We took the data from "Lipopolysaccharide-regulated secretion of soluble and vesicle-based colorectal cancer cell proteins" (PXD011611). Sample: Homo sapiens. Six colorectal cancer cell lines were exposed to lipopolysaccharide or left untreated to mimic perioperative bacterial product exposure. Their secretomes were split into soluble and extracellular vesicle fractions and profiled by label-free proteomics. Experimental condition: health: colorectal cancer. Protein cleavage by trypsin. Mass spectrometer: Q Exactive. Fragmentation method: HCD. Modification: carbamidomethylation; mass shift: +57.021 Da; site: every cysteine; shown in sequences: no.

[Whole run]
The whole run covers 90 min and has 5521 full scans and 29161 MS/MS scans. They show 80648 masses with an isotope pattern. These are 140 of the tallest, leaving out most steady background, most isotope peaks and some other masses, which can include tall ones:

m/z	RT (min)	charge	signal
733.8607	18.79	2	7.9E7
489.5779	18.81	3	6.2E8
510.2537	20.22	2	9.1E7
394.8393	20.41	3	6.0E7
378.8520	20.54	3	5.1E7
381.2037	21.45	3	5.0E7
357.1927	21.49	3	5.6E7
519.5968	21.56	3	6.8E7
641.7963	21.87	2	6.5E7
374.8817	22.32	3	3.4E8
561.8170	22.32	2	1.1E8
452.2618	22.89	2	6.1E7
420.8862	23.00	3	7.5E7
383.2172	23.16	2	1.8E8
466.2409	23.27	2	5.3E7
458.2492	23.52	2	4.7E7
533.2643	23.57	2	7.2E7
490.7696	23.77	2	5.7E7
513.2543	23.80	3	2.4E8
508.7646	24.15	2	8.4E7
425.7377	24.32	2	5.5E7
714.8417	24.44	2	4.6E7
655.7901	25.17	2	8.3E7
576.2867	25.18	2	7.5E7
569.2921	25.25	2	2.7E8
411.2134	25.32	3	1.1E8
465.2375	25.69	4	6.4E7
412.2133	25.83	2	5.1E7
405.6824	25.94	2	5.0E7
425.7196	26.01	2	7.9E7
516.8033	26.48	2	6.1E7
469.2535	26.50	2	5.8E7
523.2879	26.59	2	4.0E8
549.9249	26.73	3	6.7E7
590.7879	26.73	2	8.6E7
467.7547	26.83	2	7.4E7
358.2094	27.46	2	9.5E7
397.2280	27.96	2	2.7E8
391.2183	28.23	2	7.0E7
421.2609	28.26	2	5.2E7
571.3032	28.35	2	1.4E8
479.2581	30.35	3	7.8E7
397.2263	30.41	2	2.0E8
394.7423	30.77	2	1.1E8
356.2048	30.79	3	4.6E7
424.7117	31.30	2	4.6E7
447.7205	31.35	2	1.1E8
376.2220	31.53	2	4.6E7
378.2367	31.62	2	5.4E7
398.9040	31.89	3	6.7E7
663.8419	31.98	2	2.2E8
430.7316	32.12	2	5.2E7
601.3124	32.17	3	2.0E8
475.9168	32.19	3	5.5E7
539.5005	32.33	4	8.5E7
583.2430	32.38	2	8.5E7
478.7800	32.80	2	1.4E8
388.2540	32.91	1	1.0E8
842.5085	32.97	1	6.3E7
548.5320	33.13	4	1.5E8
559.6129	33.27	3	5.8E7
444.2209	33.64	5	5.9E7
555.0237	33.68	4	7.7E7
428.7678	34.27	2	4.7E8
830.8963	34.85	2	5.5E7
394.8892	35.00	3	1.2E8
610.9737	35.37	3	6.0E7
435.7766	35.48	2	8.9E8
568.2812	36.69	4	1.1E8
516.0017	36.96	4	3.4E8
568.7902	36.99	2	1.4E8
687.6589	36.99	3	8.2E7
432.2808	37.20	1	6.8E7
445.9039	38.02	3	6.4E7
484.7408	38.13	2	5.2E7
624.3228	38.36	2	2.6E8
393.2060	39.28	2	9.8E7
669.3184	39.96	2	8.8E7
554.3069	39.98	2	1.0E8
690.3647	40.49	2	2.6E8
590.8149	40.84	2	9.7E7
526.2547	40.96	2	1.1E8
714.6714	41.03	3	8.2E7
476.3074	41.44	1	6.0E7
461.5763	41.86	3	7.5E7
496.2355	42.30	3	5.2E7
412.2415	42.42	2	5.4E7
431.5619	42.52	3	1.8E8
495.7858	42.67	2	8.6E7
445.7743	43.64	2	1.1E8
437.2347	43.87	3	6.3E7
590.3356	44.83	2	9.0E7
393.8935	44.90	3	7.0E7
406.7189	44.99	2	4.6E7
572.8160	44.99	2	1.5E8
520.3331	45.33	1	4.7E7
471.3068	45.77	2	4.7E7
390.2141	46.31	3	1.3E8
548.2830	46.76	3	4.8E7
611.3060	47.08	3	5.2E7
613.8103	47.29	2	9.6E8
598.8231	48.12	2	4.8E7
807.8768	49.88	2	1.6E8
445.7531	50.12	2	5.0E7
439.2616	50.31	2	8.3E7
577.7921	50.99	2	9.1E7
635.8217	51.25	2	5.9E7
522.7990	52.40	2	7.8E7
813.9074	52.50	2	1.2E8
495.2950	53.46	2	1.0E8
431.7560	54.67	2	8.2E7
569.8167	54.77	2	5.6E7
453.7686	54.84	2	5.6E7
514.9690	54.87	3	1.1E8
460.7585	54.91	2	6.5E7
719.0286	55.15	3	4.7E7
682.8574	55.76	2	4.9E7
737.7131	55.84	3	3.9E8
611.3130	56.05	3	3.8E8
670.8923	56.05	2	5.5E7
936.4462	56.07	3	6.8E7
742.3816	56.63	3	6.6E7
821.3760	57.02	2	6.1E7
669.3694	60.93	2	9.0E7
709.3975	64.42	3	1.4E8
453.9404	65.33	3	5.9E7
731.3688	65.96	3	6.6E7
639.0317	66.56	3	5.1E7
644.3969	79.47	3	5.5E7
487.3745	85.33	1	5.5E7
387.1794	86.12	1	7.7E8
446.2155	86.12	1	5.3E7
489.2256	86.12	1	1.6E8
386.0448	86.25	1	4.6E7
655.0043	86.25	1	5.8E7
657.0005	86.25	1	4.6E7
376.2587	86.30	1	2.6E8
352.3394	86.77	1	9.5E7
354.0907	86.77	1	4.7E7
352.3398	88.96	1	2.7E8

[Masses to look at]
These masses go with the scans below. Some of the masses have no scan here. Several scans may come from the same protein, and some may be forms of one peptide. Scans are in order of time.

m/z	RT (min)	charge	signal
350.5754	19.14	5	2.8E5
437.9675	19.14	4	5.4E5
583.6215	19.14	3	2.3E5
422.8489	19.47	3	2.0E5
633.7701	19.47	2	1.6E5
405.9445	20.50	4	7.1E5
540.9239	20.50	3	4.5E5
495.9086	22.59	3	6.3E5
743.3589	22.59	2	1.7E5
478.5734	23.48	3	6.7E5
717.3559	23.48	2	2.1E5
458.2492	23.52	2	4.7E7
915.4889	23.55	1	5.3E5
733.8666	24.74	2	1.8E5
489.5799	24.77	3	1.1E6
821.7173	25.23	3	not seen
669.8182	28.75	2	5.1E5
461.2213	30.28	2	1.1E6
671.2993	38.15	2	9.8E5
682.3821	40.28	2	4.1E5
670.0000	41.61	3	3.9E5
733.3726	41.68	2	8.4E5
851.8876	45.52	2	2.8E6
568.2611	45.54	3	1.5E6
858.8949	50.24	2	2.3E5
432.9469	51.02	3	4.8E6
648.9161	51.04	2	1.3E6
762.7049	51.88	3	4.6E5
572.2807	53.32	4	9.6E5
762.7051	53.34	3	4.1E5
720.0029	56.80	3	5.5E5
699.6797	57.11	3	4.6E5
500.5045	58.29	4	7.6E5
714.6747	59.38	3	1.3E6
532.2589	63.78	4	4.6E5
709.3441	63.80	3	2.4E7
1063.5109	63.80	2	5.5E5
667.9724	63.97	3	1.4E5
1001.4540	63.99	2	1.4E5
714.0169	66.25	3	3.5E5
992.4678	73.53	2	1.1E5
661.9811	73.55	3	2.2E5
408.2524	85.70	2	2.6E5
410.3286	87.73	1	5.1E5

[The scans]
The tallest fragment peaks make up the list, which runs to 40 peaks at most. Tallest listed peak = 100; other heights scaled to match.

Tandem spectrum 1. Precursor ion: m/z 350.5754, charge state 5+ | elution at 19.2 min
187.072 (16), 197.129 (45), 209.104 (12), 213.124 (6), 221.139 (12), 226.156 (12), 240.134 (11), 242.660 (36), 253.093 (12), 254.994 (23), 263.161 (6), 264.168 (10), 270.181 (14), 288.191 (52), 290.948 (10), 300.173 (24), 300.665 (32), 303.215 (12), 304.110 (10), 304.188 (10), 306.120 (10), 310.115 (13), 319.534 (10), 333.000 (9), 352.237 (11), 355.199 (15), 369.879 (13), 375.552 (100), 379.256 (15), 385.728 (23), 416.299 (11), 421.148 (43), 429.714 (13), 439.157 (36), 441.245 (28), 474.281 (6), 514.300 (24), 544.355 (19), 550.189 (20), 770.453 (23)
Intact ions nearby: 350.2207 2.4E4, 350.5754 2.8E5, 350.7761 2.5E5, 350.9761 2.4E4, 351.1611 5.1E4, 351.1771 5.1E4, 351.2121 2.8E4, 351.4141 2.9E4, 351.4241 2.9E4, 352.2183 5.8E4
Peptide matches:
1. GEEGHDPKEPEQLRK	99%
Marked peaks: 303.215 y2+, 416.299 y3+, 544.355 y4+, 770.453 y6+, 385.728 y6++, 514.300 y8++, 375.552 y9+++, 187.072 b2+, 264.168 y4-NH3++, 441.245 y7-H2O++, 304.110 b6-H2O++, 310.115 internal GHD, 355.199 internal PKE, 439.157 internal EGHD

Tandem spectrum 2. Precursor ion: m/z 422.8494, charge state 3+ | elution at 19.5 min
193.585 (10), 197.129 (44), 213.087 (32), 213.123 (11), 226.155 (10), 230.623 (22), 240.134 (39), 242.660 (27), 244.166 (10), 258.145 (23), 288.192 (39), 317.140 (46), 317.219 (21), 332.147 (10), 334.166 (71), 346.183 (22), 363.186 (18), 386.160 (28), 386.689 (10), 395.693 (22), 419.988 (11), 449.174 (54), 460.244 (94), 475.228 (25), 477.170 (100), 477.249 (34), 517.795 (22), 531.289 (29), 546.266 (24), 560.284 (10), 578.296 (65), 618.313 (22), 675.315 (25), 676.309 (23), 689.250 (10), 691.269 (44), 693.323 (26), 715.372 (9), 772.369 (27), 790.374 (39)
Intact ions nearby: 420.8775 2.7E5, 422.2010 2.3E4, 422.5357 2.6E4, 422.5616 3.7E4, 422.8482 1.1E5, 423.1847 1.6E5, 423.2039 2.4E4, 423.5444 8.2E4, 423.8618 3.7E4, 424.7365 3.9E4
Peptide matches:
1. RCCPDTCGIK	99%
Marked peaks: 317.219 y3+, 477.249 y4+, 578.296 y5+, 693.323 y6+, 790.374 y7+, 395.693 y7++, 317.140 b2+, 477.170 b3+, 689.250 b5+, 560.284 y5-H2O+, 675.315 y6-H2O+, 772.369 y7-H2O+, 386.689 y7-H2O++, 449.174 a3+, 213.087 internal PD

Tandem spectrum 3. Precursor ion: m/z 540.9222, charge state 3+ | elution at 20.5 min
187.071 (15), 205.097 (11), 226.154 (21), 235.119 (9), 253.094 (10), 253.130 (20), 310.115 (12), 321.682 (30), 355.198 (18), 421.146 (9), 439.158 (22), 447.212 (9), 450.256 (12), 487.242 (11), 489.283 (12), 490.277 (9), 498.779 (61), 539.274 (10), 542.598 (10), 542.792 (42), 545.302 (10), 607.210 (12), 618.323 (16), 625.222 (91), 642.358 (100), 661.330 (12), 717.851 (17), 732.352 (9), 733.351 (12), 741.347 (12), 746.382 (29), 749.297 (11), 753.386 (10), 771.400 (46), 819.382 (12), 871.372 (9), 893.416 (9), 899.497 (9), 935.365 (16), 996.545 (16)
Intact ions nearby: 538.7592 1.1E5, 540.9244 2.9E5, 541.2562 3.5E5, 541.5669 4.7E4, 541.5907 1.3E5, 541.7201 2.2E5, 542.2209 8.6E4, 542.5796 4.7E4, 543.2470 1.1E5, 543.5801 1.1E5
Compared with scan 1, the neutral mass is about 128.10 Da lighter. Recurring here: that scan's b2+. Moved by the same mass, divided by the ion's charge: that scan's y6+ to 642.358 (y5+ here), y6++ to 321.682 (y5++ here), y8++ to 450.256 (y7++ here).
Peptide matches:
1. GEEGHDPKEPEQLR	90%
Marked peaks: 545.302 y4+, 642.358 y5+, 321.682 y5++, 771.400 y6+, 899.497 y7+, 450.256 y7++, 996.545 y8+, 498.779 y8++, 717.851 y12++, 187.071 b2+, 625.222 b6+, 753.386 y6-H2O+, 607.210 b6-H2O+, 226.154 internal PK, 253.094 internal HD, 310.115 internal GHD, 355.198 internal PKE, 439.158 internal EGHD

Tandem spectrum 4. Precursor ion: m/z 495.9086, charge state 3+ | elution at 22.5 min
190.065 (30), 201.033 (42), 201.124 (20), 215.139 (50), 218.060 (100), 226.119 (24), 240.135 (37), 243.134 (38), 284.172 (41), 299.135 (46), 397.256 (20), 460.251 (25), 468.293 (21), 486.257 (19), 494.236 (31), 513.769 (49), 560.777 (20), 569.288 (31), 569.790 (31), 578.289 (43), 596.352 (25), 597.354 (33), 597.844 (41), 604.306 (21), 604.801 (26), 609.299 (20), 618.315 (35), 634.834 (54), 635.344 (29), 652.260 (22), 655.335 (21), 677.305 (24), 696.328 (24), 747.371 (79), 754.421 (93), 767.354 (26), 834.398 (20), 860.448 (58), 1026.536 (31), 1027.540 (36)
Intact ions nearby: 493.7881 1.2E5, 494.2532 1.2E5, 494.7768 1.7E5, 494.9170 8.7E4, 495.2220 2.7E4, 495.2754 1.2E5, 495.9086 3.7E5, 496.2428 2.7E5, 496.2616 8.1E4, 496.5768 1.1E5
Peptide matches:
1. GCLEGSQGTQALHK	99%
Marked peaks: 284.172 y2+, 397.256 y3+, 468.293 y4+, 596.352 y5+, 754.421 y7+, 1026.536 y10+, 513.769 y10++, 578.289 y11++, 634.834 y12++, 218.060 b2+, 569.288 y11-H2O++, 190.065 a2+, 569.790 y11-H2O++ 13C, 1027.540 y10+ 13C

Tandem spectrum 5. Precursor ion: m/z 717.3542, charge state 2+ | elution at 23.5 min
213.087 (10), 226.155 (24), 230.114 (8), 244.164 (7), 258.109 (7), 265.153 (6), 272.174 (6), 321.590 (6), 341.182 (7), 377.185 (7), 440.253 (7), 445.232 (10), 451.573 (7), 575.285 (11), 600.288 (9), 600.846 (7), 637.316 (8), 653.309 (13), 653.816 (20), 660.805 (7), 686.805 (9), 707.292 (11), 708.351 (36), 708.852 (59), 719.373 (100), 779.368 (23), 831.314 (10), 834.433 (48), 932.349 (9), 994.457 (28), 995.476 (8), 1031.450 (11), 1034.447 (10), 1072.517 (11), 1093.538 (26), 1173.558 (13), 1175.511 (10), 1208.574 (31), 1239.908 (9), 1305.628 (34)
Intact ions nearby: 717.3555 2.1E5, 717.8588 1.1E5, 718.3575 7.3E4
Peptide matches:
1. KPDVCPSSTSSLR	90%
Marked peaks: 834.433 y8+, 994.457 y9+, 1093.538 y10+, 1208.574 y11+, 1305.628 y12+, 653.309 y12++, 226.155 b2+, 341.182 b3+, 440.253 b4+, 600.288 b5+, 445.232 y4-NH3+, 719.373 y7-H2O+, 708.351 precursor-H2O++, 708.852 precursor-NH3++, 213.087 internal PD, 653.816 y12++ 13C

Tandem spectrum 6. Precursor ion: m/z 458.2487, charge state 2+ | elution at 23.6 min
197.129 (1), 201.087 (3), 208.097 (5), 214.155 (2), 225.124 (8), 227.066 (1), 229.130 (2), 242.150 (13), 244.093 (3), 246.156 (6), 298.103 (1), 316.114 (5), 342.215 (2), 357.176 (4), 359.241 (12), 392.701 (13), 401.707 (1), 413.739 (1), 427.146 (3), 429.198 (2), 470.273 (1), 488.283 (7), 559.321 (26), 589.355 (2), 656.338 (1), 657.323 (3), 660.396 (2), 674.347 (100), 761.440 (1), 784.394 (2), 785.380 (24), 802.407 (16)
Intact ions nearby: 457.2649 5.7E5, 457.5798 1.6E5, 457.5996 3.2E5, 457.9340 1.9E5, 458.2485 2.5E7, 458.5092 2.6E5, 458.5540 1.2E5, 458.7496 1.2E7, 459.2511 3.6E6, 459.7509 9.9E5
Peptide matches:
1. LQDAEIAR	99%
Marked peaks: 246.156 y2+, 359.241 y3+, 488.283 y4+, 559.321 y5+, 674.347 y6+, 802.407 y7+, 401.707 y7++, 242.150 b2+, 357.176 b3+, 229.130 y2-NH3+, 342.215 y3-NH3+, 470.273 y4-H2O+, 656.338 y6-H2O+, 657.323 y6-NH3+, 784.394 y7-H2O+, 785.380 y7-NH3+, 392.701 y7-H2O++, 225.124 b2-NH3+, 214.155 a2+, 201.087 internal AE, 244.093 internal QD, 298.103 internal DAE-H2O, 316.114 internal DAE, 429.198 internal DAEI

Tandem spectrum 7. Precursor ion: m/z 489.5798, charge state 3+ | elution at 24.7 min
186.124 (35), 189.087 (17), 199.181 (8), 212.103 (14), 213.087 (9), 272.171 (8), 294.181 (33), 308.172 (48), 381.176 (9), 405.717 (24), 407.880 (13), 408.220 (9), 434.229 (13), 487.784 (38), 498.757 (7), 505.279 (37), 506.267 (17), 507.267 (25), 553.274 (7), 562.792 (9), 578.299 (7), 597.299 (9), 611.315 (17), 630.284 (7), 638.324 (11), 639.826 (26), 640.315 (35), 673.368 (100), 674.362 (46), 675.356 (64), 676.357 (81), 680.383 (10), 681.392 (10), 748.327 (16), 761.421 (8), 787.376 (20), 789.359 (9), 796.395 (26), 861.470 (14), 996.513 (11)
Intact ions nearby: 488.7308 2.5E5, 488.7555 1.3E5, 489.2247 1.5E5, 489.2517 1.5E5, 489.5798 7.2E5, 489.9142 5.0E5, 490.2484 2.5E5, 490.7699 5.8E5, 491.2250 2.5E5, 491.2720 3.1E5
Peptide matches:
1. STGPGASLGTGYDRK	90%
Marked peaks: 638.324 y5+, 796.395 y7+, 996.513 y9+, 498.757 y9++, 562.792 y11++, 611.315 y12++, 407.880 y12+++, 639.826 y13++, 189.087 b2+

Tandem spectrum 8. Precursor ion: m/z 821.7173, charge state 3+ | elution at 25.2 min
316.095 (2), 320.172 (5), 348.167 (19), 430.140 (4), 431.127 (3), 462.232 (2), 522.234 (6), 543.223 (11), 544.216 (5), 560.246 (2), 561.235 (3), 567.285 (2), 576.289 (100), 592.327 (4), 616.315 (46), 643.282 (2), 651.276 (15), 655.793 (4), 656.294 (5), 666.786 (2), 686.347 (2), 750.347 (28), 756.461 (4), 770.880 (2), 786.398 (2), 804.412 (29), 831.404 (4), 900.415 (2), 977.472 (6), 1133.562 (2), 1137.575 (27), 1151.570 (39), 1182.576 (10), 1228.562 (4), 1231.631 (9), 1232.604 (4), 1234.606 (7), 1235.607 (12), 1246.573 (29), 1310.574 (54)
Peptide matches: unidentified

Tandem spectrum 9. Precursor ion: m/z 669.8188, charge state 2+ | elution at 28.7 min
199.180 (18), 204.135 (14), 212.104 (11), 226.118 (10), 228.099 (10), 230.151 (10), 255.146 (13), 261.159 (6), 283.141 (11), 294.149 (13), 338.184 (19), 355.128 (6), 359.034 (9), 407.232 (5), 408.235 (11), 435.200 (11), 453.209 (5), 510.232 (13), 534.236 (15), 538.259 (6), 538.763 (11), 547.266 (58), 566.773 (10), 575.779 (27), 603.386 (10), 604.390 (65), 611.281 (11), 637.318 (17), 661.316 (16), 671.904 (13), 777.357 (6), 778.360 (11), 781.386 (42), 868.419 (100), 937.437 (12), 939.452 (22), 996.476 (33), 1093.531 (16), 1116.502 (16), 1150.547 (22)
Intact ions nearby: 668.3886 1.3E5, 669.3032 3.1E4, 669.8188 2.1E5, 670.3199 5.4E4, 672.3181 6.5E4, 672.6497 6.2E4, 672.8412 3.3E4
Relative to scan 7, the neutral mass is about 128.09 Da lighter. Moved by the same mass, divided by the ion's charge: scan 7's y5+ to 510.232 (y4+ here), y9+ to 868.419 (y8+ here), y12++ to 547.266 (y11++ here), y13++ to 575.779 (y12++ here).
Peptide matches:
1. STGPGASLGTGYDR	99%
Marked peaks: 453.209 y3+, 510.232 y4+, 611.281 y5+, 781.386 y7+, 868.419 y8+, 939.452 y9+, 996.476 y10+, 1093.531 y11+, 547.266 y11++, 1150.547 y12+, 575.779 y12++, 435.200 y3-H2O+, 538.259 y11-H2O++, 566.773 y12-H2O++, 228.099 b3-H2O+, 212.104 internal GPG, 226.118 internal PGA, 283.141 internal GPGA

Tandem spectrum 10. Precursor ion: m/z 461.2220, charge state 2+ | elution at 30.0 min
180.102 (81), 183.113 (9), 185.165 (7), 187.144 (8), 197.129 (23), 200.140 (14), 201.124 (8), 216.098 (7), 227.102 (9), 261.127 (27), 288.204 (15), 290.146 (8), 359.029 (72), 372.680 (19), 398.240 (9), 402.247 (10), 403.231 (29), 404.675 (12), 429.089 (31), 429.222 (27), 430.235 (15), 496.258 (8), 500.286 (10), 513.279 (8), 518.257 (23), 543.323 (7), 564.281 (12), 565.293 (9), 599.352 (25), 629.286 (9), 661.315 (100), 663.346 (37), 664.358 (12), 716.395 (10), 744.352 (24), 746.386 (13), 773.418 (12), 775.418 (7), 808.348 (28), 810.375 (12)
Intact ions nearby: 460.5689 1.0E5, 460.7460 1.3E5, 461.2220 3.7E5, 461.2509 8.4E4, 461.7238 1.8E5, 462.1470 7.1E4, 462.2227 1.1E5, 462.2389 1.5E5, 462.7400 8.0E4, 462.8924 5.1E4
Peptide matches:
1. LM[Oxidation]E[Methyl]DLDR	90%
Marked peaks: 290.146 y2+, 403.231 y3+, 518.257 y4+, 661.315 y5+, 808.348 y6+, 404.675 y6++, 261.127 b2+, 744.352 y6-CH4SO+, 372.680 y6-CH4SO++, 197.129 b2-CH4SO+, 429.222 precursor-CH4SO++

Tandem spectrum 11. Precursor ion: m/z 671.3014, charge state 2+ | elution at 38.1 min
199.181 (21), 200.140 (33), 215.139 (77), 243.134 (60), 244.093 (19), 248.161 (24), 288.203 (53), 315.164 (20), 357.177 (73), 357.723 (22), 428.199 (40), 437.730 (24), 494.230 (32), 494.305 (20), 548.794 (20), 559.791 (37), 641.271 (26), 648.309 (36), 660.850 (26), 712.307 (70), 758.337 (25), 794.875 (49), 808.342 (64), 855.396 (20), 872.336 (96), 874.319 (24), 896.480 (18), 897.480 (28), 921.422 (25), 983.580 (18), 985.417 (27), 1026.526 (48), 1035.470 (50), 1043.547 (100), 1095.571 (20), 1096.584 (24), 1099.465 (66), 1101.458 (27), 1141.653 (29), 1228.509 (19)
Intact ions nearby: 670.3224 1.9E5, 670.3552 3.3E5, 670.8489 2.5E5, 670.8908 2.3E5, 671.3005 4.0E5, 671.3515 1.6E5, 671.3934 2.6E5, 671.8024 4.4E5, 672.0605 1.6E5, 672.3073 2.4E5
Peptide matches:
1. IENLCAM[Oxidation]GFDR	99%
Marked peaks: 494.230 y4+, 641.271 y5+, 712.307 y6+, 872.336 y7+, 985.417 y8+, 1099.465 y9+, 1228.509 y10+, 243.134 b2+, 357.177 b3+, 648.309 y6-CH4SO+, 808.342 y7-CH4SO+, 921.422 y8-CH4SO+, 1035.470 y9-CH4SO+, 215.139 a2+

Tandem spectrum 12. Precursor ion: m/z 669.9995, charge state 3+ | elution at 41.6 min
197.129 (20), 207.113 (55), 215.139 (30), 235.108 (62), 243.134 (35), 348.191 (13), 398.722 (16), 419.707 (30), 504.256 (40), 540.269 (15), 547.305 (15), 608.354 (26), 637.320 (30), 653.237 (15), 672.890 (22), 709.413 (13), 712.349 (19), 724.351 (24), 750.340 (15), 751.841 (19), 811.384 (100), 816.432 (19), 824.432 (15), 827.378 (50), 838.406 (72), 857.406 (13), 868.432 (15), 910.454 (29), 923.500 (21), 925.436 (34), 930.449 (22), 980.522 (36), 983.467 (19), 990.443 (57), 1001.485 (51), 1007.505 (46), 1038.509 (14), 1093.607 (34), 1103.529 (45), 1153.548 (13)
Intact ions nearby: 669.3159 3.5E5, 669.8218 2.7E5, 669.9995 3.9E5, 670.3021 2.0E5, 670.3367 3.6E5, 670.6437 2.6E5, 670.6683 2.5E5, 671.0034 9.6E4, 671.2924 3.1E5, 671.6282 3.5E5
Peptide matches:
1. LW[Dioxidation]AHVYAGAPVSSPEYTK	35%
Marked peaks: 540.269 y4+, 637.320 y5+, 724.351 y6+, 811.384 y7+, 910.454 y8+, 1007.505 y9+, 504.256 y9++, 930.449 b8+, 1001.485 b9+, 983.467 b9-H2O+

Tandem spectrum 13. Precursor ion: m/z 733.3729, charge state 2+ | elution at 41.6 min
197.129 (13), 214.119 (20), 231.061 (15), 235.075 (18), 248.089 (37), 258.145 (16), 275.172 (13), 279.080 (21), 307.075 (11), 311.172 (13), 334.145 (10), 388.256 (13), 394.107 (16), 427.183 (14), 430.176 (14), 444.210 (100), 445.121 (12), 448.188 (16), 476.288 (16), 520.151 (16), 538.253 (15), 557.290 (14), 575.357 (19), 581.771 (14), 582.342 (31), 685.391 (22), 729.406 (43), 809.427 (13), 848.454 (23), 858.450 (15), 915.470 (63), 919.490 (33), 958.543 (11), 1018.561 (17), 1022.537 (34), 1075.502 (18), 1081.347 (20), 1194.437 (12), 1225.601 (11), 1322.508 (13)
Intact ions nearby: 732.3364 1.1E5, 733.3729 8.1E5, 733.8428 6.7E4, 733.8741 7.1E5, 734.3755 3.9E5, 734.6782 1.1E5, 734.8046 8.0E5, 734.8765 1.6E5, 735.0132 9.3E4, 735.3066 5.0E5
Peptide matches:
1. VNSM[Oxidation]VAYKIPVND	99%
Marked peaks: 248.089 y2+, 444.210 y4+, 557.290 y5+, 685.391 y6+, 848.454 y7+, 919.490 y8+, 1018.561 y9+, 214.119 b2+, 448.188 b4+, 1022.537 b9+, 231.061 y2-NH3+, 427.183 y4-NH3+, 430.176 b4-H2O+, 958.543 b9-CH4SO+, 197.129 internal PV, 235.075 internal SM[Oxidation], 311.172 internal PVN, 334.145 internal SM[Oxidation]V, 476.288 internal AYKI

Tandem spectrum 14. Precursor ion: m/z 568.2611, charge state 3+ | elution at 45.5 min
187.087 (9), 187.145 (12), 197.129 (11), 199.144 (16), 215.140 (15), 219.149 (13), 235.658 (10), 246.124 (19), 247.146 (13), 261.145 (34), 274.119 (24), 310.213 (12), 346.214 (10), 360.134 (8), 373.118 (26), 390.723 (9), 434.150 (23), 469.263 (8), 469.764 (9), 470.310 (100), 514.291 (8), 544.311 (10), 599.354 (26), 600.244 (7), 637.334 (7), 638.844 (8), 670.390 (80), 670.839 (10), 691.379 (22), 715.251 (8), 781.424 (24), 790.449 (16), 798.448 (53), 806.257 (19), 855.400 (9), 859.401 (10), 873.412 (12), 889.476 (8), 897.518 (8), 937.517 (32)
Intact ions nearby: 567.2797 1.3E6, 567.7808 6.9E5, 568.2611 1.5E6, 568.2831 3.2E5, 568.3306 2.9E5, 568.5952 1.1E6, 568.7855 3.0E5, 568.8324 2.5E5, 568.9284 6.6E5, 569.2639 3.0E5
Peptide matches:
1. SWCPDCVQAEPVVR	99%
Marked peaks: 470.310 y4+, 235.658 y4++, 599.354 y5+, 670.390 y6+, 798.448 y7+, 897.518 y8+, 274.119 b2+, 434.150 b3+, 806.257 b6+, 781.424 y7-NH3+, 390.723 y7-H2O++, 246.124 a2+, 197.129 internal PV, 373.118 internal CPD, 600.244 internal PDCVQ
Probable co-eluting peptide: VVFVFGPDKK (2+, m/z 568.33): 199.144 b2+, 346.214 b3+, 544.311 y5+, 691.379 y6+, 790.449 y7+, 937.517 y8+

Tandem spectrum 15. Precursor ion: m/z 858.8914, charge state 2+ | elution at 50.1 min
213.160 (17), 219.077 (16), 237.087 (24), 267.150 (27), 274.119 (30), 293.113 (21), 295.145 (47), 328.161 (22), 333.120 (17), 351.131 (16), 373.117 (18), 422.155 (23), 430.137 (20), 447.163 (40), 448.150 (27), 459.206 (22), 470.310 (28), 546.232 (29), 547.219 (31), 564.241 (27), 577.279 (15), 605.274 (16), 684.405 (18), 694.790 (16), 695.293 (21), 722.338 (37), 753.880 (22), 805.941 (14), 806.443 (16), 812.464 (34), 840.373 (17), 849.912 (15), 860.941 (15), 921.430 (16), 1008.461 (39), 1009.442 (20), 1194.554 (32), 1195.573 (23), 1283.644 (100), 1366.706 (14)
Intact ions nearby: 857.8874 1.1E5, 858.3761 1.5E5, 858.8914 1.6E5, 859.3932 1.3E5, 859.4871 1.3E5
Peptide matches:
1. SWCPDCVQAE[Methyl]PVVR	40%
Marked peaks: 470.310 y4+, 684.405 y6+, 812.464 y7+, 1283.644 y11+, 722.338 y12++, 274.119 b2+, 373.117 internal CPD, 459.206 internal CVQA

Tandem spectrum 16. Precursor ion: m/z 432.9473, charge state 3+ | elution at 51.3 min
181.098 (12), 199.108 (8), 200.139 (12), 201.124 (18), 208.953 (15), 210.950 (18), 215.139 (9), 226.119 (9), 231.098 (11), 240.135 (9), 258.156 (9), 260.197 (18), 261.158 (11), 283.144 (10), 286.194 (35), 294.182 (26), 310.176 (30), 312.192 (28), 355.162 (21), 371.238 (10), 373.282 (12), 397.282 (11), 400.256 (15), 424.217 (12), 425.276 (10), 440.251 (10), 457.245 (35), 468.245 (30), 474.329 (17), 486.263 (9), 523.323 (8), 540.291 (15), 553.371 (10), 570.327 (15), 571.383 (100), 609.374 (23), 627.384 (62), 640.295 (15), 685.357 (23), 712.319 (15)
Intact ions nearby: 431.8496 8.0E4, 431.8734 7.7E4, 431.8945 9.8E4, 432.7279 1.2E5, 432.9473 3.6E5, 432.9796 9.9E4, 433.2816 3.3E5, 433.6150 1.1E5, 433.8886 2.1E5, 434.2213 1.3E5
Peptide matches:
1. NLKVTAVPTLLK	90%
Marked peaks: 260.197 y2+, 373.282 y3+, 474.329 y4+, 571.383 y5+, 286.194 y5++, 627.384 b6+, 553.371 y5-H2O+, 609.374 b6-H2O+, 200.139 a2+, 294.182 internal PTL-H2O, 312.192 internal PTL, 400.256 internal KVTA, 425.276 internal PTLL

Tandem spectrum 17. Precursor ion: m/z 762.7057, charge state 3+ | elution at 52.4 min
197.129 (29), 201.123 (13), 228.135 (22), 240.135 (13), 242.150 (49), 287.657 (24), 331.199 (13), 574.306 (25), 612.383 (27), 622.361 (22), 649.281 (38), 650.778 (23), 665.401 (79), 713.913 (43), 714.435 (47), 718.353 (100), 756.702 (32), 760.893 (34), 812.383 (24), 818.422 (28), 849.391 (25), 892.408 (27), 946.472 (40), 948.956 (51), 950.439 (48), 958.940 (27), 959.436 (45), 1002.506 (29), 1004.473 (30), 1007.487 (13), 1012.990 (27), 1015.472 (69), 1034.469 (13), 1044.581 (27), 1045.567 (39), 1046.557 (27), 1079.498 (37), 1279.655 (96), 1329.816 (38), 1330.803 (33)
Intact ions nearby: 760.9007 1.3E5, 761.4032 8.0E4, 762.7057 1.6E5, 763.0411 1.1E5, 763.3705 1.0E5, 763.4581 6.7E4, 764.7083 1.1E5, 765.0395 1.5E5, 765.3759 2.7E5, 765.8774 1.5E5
Peptide matches:
1. KQLCSFEIYEVPW[Dioxidation]ENRR	35%
Marked peaks: 574.306 y4+, 287.657 y4++, 958.940 y14++, 1015.472 y15++, 1079.498 y16++, 950.439 y14-NH3++, 240.135 b2-NH3+, 756.702 precursor-H2O+++, 959.436 y14++ 13C

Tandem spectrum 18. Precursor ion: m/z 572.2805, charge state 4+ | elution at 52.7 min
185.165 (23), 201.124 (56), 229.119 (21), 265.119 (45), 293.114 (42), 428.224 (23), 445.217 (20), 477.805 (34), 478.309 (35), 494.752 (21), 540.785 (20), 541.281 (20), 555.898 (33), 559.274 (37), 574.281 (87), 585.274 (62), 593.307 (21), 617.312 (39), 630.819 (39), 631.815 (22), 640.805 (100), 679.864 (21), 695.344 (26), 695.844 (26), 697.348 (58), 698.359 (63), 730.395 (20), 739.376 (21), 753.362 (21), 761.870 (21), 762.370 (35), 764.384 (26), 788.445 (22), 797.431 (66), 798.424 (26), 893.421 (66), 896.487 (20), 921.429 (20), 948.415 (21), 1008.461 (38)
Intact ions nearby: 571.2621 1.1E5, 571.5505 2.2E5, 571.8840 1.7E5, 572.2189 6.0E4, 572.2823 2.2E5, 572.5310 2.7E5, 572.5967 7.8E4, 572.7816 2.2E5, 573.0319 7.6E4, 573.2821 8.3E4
Peptide matches:
1. KQLCSFEIYEVPW[Dioxidation]ENRR	80%
Marked peaks: 445.217 y6++, 494.752 y7++, 559.274 y8++, 640.805 y9++, 697.348 y10++, 761.870 y11++, 617.312 b5+, 764.384 b6+, 893.421 b7+, 921.429 b14++, 753.362 y11-NH3++, 762.370 y11++ 13C

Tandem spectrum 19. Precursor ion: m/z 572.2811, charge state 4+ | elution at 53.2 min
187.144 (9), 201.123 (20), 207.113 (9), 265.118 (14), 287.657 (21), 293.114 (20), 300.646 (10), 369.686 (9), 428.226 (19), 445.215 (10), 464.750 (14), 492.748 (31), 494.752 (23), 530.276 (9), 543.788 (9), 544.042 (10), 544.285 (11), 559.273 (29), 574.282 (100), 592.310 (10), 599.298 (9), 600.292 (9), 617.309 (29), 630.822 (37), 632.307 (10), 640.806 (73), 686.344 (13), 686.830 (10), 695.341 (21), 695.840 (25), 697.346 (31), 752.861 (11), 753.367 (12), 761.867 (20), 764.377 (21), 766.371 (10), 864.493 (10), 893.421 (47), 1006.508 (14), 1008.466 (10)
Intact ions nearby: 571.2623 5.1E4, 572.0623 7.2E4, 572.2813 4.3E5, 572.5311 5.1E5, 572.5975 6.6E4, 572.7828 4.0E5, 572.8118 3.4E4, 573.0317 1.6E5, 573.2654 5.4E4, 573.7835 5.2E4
Peptide matches:
1. KQLCSFEIYEVPW[Dioxidation]ENRR	85%
Marked peaks: 287.657 y4++, 445.215 y6++, 494.752 y7++, 559.273 y8++, 640.806 y9++, 697.346 y10++, 761.867 y11++, 530.276 b4+, 617.309 b5+, 764.377 b6+, 893.421 b7+, 1006.508 b8+, 752.861 y11-H2O++, 599.298 b5-H2O+, 300.646 b5-NH3++, 265.118 internal YE-CO, 293.114 internal YE, 753.367 y11-H2O++ 13C

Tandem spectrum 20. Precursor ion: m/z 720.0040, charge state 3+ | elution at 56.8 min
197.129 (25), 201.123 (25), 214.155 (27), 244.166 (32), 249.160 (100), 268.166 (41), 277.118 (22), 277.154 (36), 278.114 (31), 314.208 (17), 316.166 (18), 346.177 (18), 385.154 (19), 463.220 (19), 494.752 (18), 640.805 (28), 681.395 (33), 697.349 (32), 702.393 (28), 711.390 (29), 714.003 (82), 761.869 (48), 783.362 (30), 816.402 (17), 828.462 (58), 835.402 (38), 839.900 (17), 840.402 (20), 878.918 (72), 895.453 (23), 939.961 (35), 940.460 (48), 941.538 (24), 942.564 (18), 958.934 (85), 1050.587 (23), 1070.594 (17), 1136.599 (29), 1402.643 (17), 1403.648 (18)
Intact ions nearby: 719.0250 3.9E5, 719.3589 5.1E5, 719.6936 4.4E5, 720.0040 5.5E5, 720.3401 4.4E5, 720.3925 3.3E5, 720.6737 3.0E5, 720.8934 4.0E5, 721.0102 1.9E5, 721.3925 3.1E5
Peptide matches:
1. QLCSFEIYEVPW[Dioxidation]ENRR	35%
Marked peaks: 494.752 y7++, 640.805 y9++, 697.349 y10++, 761.869 y11++, 835.402 y12++, 878.918 y13++, 958.934 y14++, 385.154 b3-NH3+, 214.155 a2+, 714.003 precursor-H2O+++

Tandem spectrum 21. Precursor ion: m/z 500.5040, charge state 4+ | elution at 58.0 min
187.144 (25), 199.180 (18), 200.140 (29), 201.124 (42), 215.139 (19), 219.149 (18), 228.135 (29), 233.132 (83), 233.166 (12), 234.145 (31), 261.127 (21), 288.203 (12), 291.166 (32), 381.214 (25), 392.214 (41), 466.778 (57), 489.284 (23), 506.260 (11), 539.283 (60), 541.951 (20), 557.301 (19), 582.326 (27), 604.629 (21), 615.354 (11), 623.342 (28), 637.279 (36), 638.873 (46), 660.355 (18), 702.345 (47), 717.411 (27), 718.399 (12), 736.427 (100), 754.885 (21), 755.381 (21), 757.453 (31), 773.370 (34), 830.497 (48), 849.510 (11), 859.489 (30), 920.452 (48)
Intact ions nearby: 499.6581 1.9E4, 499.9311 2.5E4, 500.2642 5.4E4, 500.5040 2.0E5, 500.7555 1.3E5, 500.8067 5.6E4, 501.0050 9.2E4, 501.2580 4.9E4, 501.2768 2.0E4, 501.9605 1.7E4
Peptide matches:
1. AVEQHN[Deamidated]GKTIFAYFTGSK	85%
Marked peaks: 234.145 y2+, 291.166 y3+, 392.214 y4+, 539.283 y5+, 702.345 y6+, 920.452 y8+, 660.355 y12++

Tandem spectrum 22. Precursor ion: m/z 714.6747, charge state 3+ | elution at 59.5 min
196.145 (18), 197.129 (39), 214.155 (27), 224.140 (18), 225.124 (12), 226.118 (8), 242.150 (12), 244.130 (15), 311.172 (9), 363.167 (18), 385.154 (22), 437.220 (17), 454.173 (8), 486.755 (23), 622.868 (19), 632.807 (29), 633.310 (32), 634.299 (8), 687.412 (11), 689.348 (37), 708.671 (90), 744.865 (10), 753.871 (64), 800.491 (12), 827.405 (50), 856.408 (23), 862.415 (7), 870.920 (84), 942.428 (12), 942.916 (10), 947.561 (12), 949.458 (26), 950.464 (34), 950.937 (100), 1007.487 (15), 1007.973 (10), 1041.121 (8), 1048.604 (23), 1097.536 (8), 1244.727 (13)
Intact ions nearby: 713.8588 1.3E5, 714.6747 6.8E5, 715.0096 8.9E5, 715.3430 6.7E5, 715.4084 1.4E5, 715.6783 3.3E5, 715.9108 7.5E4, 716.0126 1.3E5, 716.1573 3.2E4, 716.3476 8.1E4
Peptide matches:
1. QLCSFEIYEVPW[Oxidation]ENRR	70%
2. QLCSFEIYEVP[Oxidation]WENRR	5%
Marked peaks (top candidate): 437.220 y6++, 486.755 y7++, 632.807 y9++, 689.348 y10++, 753.871 y11++, 827.405 y12++, 870.920 y13++, 950.937 y14++, 1007.487 y15++, 242.150 b2+, 856.408 y6-NH3+, 744.865 y11-H2O++, 862.415 y13-NH3++, 942.428 y14-NH3++, 224.140 b2-H2O+, 225.124 b2-NH3+, 385.154 b3-NH3+, 214.155 a2+, 708.671 precursor-H2O+++, 197.129 internal VP, 633.310 y9++ 13C

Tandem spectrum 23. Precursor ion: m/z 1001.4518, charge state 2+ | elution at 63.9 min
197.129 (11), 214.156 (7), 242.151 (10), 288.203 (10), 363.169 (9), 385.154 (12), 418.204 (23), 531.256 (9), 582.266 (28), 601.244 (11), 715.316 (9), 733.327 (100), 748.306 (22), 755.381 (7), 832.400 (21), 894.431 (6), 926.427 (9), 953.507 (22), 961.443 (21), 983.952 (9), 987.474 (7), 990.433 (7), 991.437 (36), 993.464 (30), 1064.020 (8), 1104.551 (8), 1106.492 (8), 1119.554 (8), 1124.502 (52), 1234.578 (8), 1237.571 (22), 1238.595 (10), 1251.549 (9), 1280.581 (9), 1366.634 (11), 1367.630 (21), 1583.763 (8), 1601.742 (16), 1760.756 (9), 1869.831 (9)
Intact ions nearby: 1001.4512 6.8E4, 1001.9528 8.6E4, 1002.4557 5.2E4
Peptide matches:
1. QLCSFEIYEVPW[Dioxidation]ENR	85%
Marked peaks: 418.204 y3+, 733.327 y5+, 832.400 y6+, 961.443 y7+, 1124.502 y8+, 1237.571 y9+, 1760.756 y13+, 242.151 b2+, 1366.634 b11+, 715.316 y5-H2O+, 1106.492 y8-H2O+, 385.154 b3-NH3+, 748.306 b6-NH3+, 214.156 a2+, 197.129 internal VP

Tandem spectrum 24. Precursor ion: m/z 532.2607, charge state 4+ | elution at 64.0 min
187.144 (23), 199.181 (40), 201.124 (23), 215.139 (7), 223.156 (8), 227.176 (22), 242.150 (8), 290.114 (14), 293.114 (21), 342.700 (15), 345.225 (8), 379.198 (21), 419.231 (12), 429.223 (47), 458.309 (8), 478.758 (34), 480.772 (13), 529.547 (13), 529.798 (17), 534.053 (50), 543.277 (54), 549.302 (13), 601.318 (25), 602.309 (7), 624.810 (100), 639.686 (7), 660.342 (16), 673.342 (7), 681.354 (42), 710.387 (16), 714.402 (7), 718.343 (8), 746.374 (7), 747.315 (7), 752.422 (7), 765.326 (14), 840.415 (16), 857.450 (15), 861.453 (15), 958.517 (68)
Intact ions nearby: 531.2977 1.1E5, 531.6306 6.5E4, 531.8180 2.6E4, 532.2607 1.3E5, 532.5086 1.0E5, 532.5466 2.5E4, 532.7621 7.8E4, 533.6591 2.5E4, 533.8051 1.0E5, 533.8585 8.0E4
Peptide matches:
1. QLCSFEIYEVPWENRR	90%
Marked peaks: 429.223 y6++, 478.758 y7++, 543.277 y8++, 624.810 y9++, 681.354 y10++, 242.150 b2+, 765.326 b6+, 840.415 y6-NH3+, 747.315 b6-H2O+

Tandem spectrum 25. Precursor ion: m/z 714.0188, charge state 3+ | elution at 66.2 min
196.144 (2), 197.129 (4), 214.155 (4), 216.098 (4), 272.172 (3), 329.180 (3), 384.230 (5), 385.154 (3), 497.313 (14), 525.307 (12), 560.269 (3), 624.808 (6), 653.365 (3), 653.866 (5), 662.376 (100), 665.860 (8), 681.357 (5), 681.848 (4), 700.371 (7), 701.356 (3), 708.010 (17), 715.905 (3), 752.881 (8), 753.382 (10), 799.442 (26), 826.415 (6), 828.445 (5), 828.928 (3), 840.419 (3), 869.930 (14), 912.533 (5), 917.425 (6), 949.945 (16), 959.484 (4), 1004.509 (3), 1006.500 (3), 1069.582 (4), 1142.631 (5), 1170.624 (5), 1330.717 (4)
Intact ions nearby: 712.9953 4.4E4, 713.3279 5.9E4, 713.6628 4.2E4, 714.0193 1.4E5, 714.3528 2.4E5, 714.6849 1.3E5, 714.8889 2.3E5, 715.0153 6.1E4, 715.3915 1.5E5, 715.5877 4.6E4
Peptide matches:
1. QLCSFE[Methyl]IYEVPWENRR	40%
Marked peaks: 624.808 y9++, 681.357 y10++, 752.881 y11++, 826.415 y12++, 869.930 y13++, 949.945 y14++, 840.419 y6-NH3+, 385.154 b3-NH3+, 214.155 a2+, 708.010 precursor-H2O+++, 753.382 y11++ 13C

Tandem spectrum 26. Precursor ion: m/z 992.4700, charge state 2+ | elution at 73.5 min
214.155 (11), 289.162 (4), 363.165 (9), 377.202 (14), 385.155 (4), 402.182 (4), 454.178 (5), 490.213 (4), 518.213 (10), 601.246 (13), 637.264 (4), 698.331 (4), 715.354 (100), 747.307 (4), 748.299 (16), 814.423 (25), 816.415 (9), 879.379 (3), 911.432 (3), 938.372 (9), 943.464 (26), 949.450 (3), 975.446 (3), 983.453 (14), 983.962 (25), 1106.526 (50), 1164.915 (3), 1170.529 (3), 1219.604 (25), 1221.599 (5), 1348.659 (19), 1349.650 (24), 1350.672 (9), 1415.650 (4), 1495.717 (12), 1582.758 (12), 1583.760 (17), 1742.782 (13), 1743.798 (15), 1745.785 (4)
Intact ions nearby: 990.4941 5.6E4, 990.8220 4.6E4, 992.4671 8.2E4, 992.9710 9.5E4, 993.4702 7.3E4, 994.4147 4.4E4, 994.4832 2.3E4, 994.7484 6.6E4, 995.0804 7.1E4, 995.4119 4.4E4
Against scan 23, this peptide measures about 17.96 Da lighter. Shifted by that mass: scan 23's y5+ to 715.354, y6+ to 814.423, y7+ to 943.464, y8+ to 1106.526, y9+ to 1219.604.
Peptide matches:
1. QLCSFEIYEVPWE[Methyl]NR	85%
Marked peaks: 289.162 y2+, 715.354 y5+, 814.423 y6+, 943.464 y7+, 1106.526 y8+, 1219.604 y9+, 1348.659 y10+, 1495.717 y11+, 1582.758 y12+, 1742.782 y13+, 402.182 b3+, 1170.529 b9+, 698.331 y5-NH3+, 385.155 b3-NH3+, 747.307 b6-H2O+, 748.299 b6-NH3+, 214.155 a2+, 983.453 precursor-H2O++, 983.962 precursor-NH3++, 1583.760 y12+ 13C, 1743.798 y13+ 13C

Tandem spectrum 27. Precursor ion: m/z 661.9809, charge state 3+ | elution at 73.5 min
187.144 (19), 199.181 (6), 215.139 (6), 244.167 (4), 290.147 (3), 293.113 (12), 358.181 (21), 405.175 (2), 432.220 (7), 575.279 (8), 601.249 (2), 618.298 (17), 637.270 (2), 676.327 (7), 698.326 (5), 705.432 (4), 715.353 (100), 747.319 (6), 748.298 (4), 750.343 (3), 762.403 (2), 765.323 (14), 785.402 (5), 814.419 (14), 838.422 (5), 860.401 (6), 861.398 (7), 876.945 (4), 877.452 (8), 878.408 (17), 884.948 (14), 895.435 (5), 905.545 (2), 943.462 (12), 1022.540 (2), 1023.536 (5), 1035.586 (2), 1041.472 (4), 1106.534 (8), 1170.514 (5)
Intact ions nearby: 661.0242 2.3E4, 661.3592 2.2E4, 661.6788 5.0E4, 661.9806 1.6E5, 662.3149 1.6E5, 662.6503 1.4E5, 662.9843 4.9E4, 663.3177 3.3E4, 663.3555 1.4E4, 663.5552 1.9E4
Same neutral mass as scan 26, in a different charge state and at about the same time. Shared peaks include that scan's b9+, y5+, y6+, y7+ and y8+.
Peptide matches:
1. QLCSFEIYEVPWE[Methyl]NR	85%
Marked peaks: 432.220 y3+, 618.298 y4+, 715.353 y5+, 358.181 y5++, 814.419 y6+, 943.462 y7+, 1106.534 y8+, 765.323 b6+, 878.408 b7+, 1041.472 b8+, 1170.514 b9+, 698.326 y5-NH3+, 747.319 b6-H2O+, 748.298 b6-NH3+, 860.401 b7-H2O+, 293.113 internal YE

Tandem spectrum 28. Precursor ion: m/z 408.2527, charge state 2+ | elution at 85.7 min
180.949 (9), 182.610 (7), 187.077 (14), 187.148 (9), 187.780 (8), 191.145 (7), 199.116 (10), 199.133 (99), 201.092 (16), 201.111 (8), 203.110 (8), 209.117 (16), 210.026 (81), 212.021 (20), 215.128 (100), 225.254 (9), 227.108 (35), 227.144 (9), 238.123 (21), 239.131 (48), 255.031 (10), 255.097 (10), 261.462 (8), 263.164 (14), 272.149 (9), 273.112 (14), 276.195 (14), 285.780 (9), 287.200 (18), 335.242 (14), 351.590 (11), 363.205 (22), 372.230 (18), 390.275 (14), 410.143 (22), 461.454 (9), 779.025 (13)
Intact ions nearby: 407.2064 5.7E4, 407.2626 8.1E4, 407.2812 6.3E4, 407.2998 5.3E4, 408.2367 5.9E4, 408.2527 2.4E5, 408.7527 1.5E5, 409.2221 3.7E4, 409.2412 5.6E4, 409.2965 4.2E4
Peptide matches: no peptide assigned

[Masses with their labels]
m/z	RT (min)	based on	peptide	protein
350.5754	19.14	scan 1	GEEGHDPKEPEQLRK	HNRNPA3
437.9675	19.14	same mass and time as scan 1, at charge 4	GEEGHDPKEPEQLRK	HNRNPA3
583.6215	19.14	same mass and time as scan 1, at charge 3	GEEGHDPKEPEQLRK	HNRNPA3
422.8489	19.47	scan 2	RCCPDTCGIK	SLPI
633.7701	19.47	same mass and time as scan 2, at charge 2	RCCPDTCGIK	SLPI
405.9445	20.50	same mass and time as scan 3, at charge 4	GEEGHDPKEPEQLR	HNRNPA3
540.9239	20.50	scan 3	GEEGHDPKEPEQLR	HNRNPA3
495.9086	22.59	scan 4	GCLEGSQGTQALHK	NR2C2AP
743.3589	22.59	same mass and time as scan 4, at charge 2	GCLEGSQGTQALHK	NR2C2AP
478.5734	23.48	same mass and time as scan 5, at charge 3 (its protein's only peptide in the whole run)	KPDVCPSSTSSLR	IFI30 (rests on one peptide)
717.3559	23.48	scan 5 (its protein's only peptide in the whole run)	KPDVCPSSTSSLR	IFI30 (rests on one peptide)
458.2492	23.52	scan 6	LQDAEIAR	S100A6
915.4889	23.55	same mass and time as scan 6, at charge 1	LQDAEIAR	S100A6
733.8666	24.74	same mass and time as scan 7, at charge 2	STGPGASLGTGYDRK	CLDN3
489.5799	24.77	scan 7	STGPGASLGTGYDRK	CLDN3
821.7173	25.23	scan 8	unknown	-
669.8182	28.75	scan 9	STGPGASLGTGYDR	CLDN3
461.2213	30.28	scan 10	LM[Oxidation]E[Methyl]DLDR	S100A6
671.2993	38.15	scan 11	IENLCAM[Oxidation]GFDR	UBE2K
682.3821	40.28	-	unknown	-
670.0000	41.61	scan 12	LW[Dioxidation]AHVYAGAPVSSPEYTK (only a guess)	UBE2K, if the peptide is right
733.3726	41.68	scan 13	VNSM[Oxidation]VAYKIPVND	MAD2L1
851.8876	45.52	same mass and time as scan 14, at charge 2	SWCPDCVQAEPVVR	TXNDC17
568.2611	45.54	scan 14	SWCPDCVQAEPVVR	TXNDC17
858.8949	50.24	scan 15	SWCPDCVQAE[Methyl]PVVR (only a guess)	TXNDC17, if the peptide is right
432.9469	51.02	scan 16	NLKVTAVPTLLK	TXNDC17
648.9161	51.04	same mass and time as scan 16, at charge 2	NLKVTAVPTLLK	TXNDC17
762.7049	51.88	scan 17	KQLCSFEIYEVPW[Dioxidation]ENRR (only a guess)	CST1, if the peptide is right
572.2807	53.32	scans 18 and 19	KQLCSFEIYEVPW[Dioxidation]ENRR	CST1
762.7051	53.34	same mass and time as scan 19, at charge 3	KQLCSFEIYEVPW[Dioxidation]ENRR	CST1
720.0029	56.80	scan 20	QLCSFEIYEVPW[Dioxidation]ENRR (only a guess)	CST1, if the peptide is right
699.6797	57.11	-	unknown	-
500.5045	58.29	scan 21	AVEQHN[Deamidated]GKTIFAYFTGSK	TXNDC17
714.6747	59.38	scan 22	QLCSFEIYEVPW[Oxidation]ENRR (uncertain)	CST1, if the peptide is right
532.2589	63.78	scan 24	QLCSFEIYEVPWENRR	CST1
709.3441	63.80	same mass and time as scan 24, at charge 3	QLCSFEIYEVPWENRR	CST1
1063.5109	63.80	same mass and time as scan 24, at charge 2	QLCSFEIYEVPWENRR	CST1
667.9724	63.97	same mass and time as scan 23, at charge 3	QLCSFEIYEVPW[Dioxidation]ENR	CST1
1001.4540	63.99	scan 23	QLCSFEIYEVPW[Dioxidation]ENR	CST1
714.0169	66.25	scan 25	QLCSFE[Methyl]IYEVPWENRR (only a guess)	CST1, if the peptide is right
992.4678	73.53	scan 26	QLCSFEIYEVPWE[Methyl]NR	CST1
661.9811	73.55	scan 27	QLCSFEIYEVPWE[Methyl]NR	CST1
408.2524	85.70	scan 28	unknown	-
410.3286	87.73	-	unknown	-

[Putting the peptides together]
- Scans 1 and 3: 2 peptides of Heterogeneous nuclear ribonucleoprotein A3 (HNRNPA3, P51991). These scans cover residues 22-36 of its 378 residues.
- Scans 6 and 10: 2 peptides of Protein S100-A6 (S100A6, P06703). These scans cover residues 48-62 of its 90 residues.
- Scans 7 and 9: 2 peptides of Claudin-3 (CLDN3, O15551). These scans cover residues 203-217 of its 220 residues.
- Scans 14, 16 and 21: 3 peptides of Thioredoxin domain-containing protein 17 (TXNDC17, Q9BRA2). These scans cover residues 18-35, 41-54 and 87-98 of its 123 residues. Scan 15 may belong here too.
- Scans 19, 23, 24, 26 and 27: 3 peptides of Cystatin-SN (CST1, P01037). These scans cover residues 115-131 of its 141 residues. Scans 17, 18, 20, 22 and 25 may belong here too.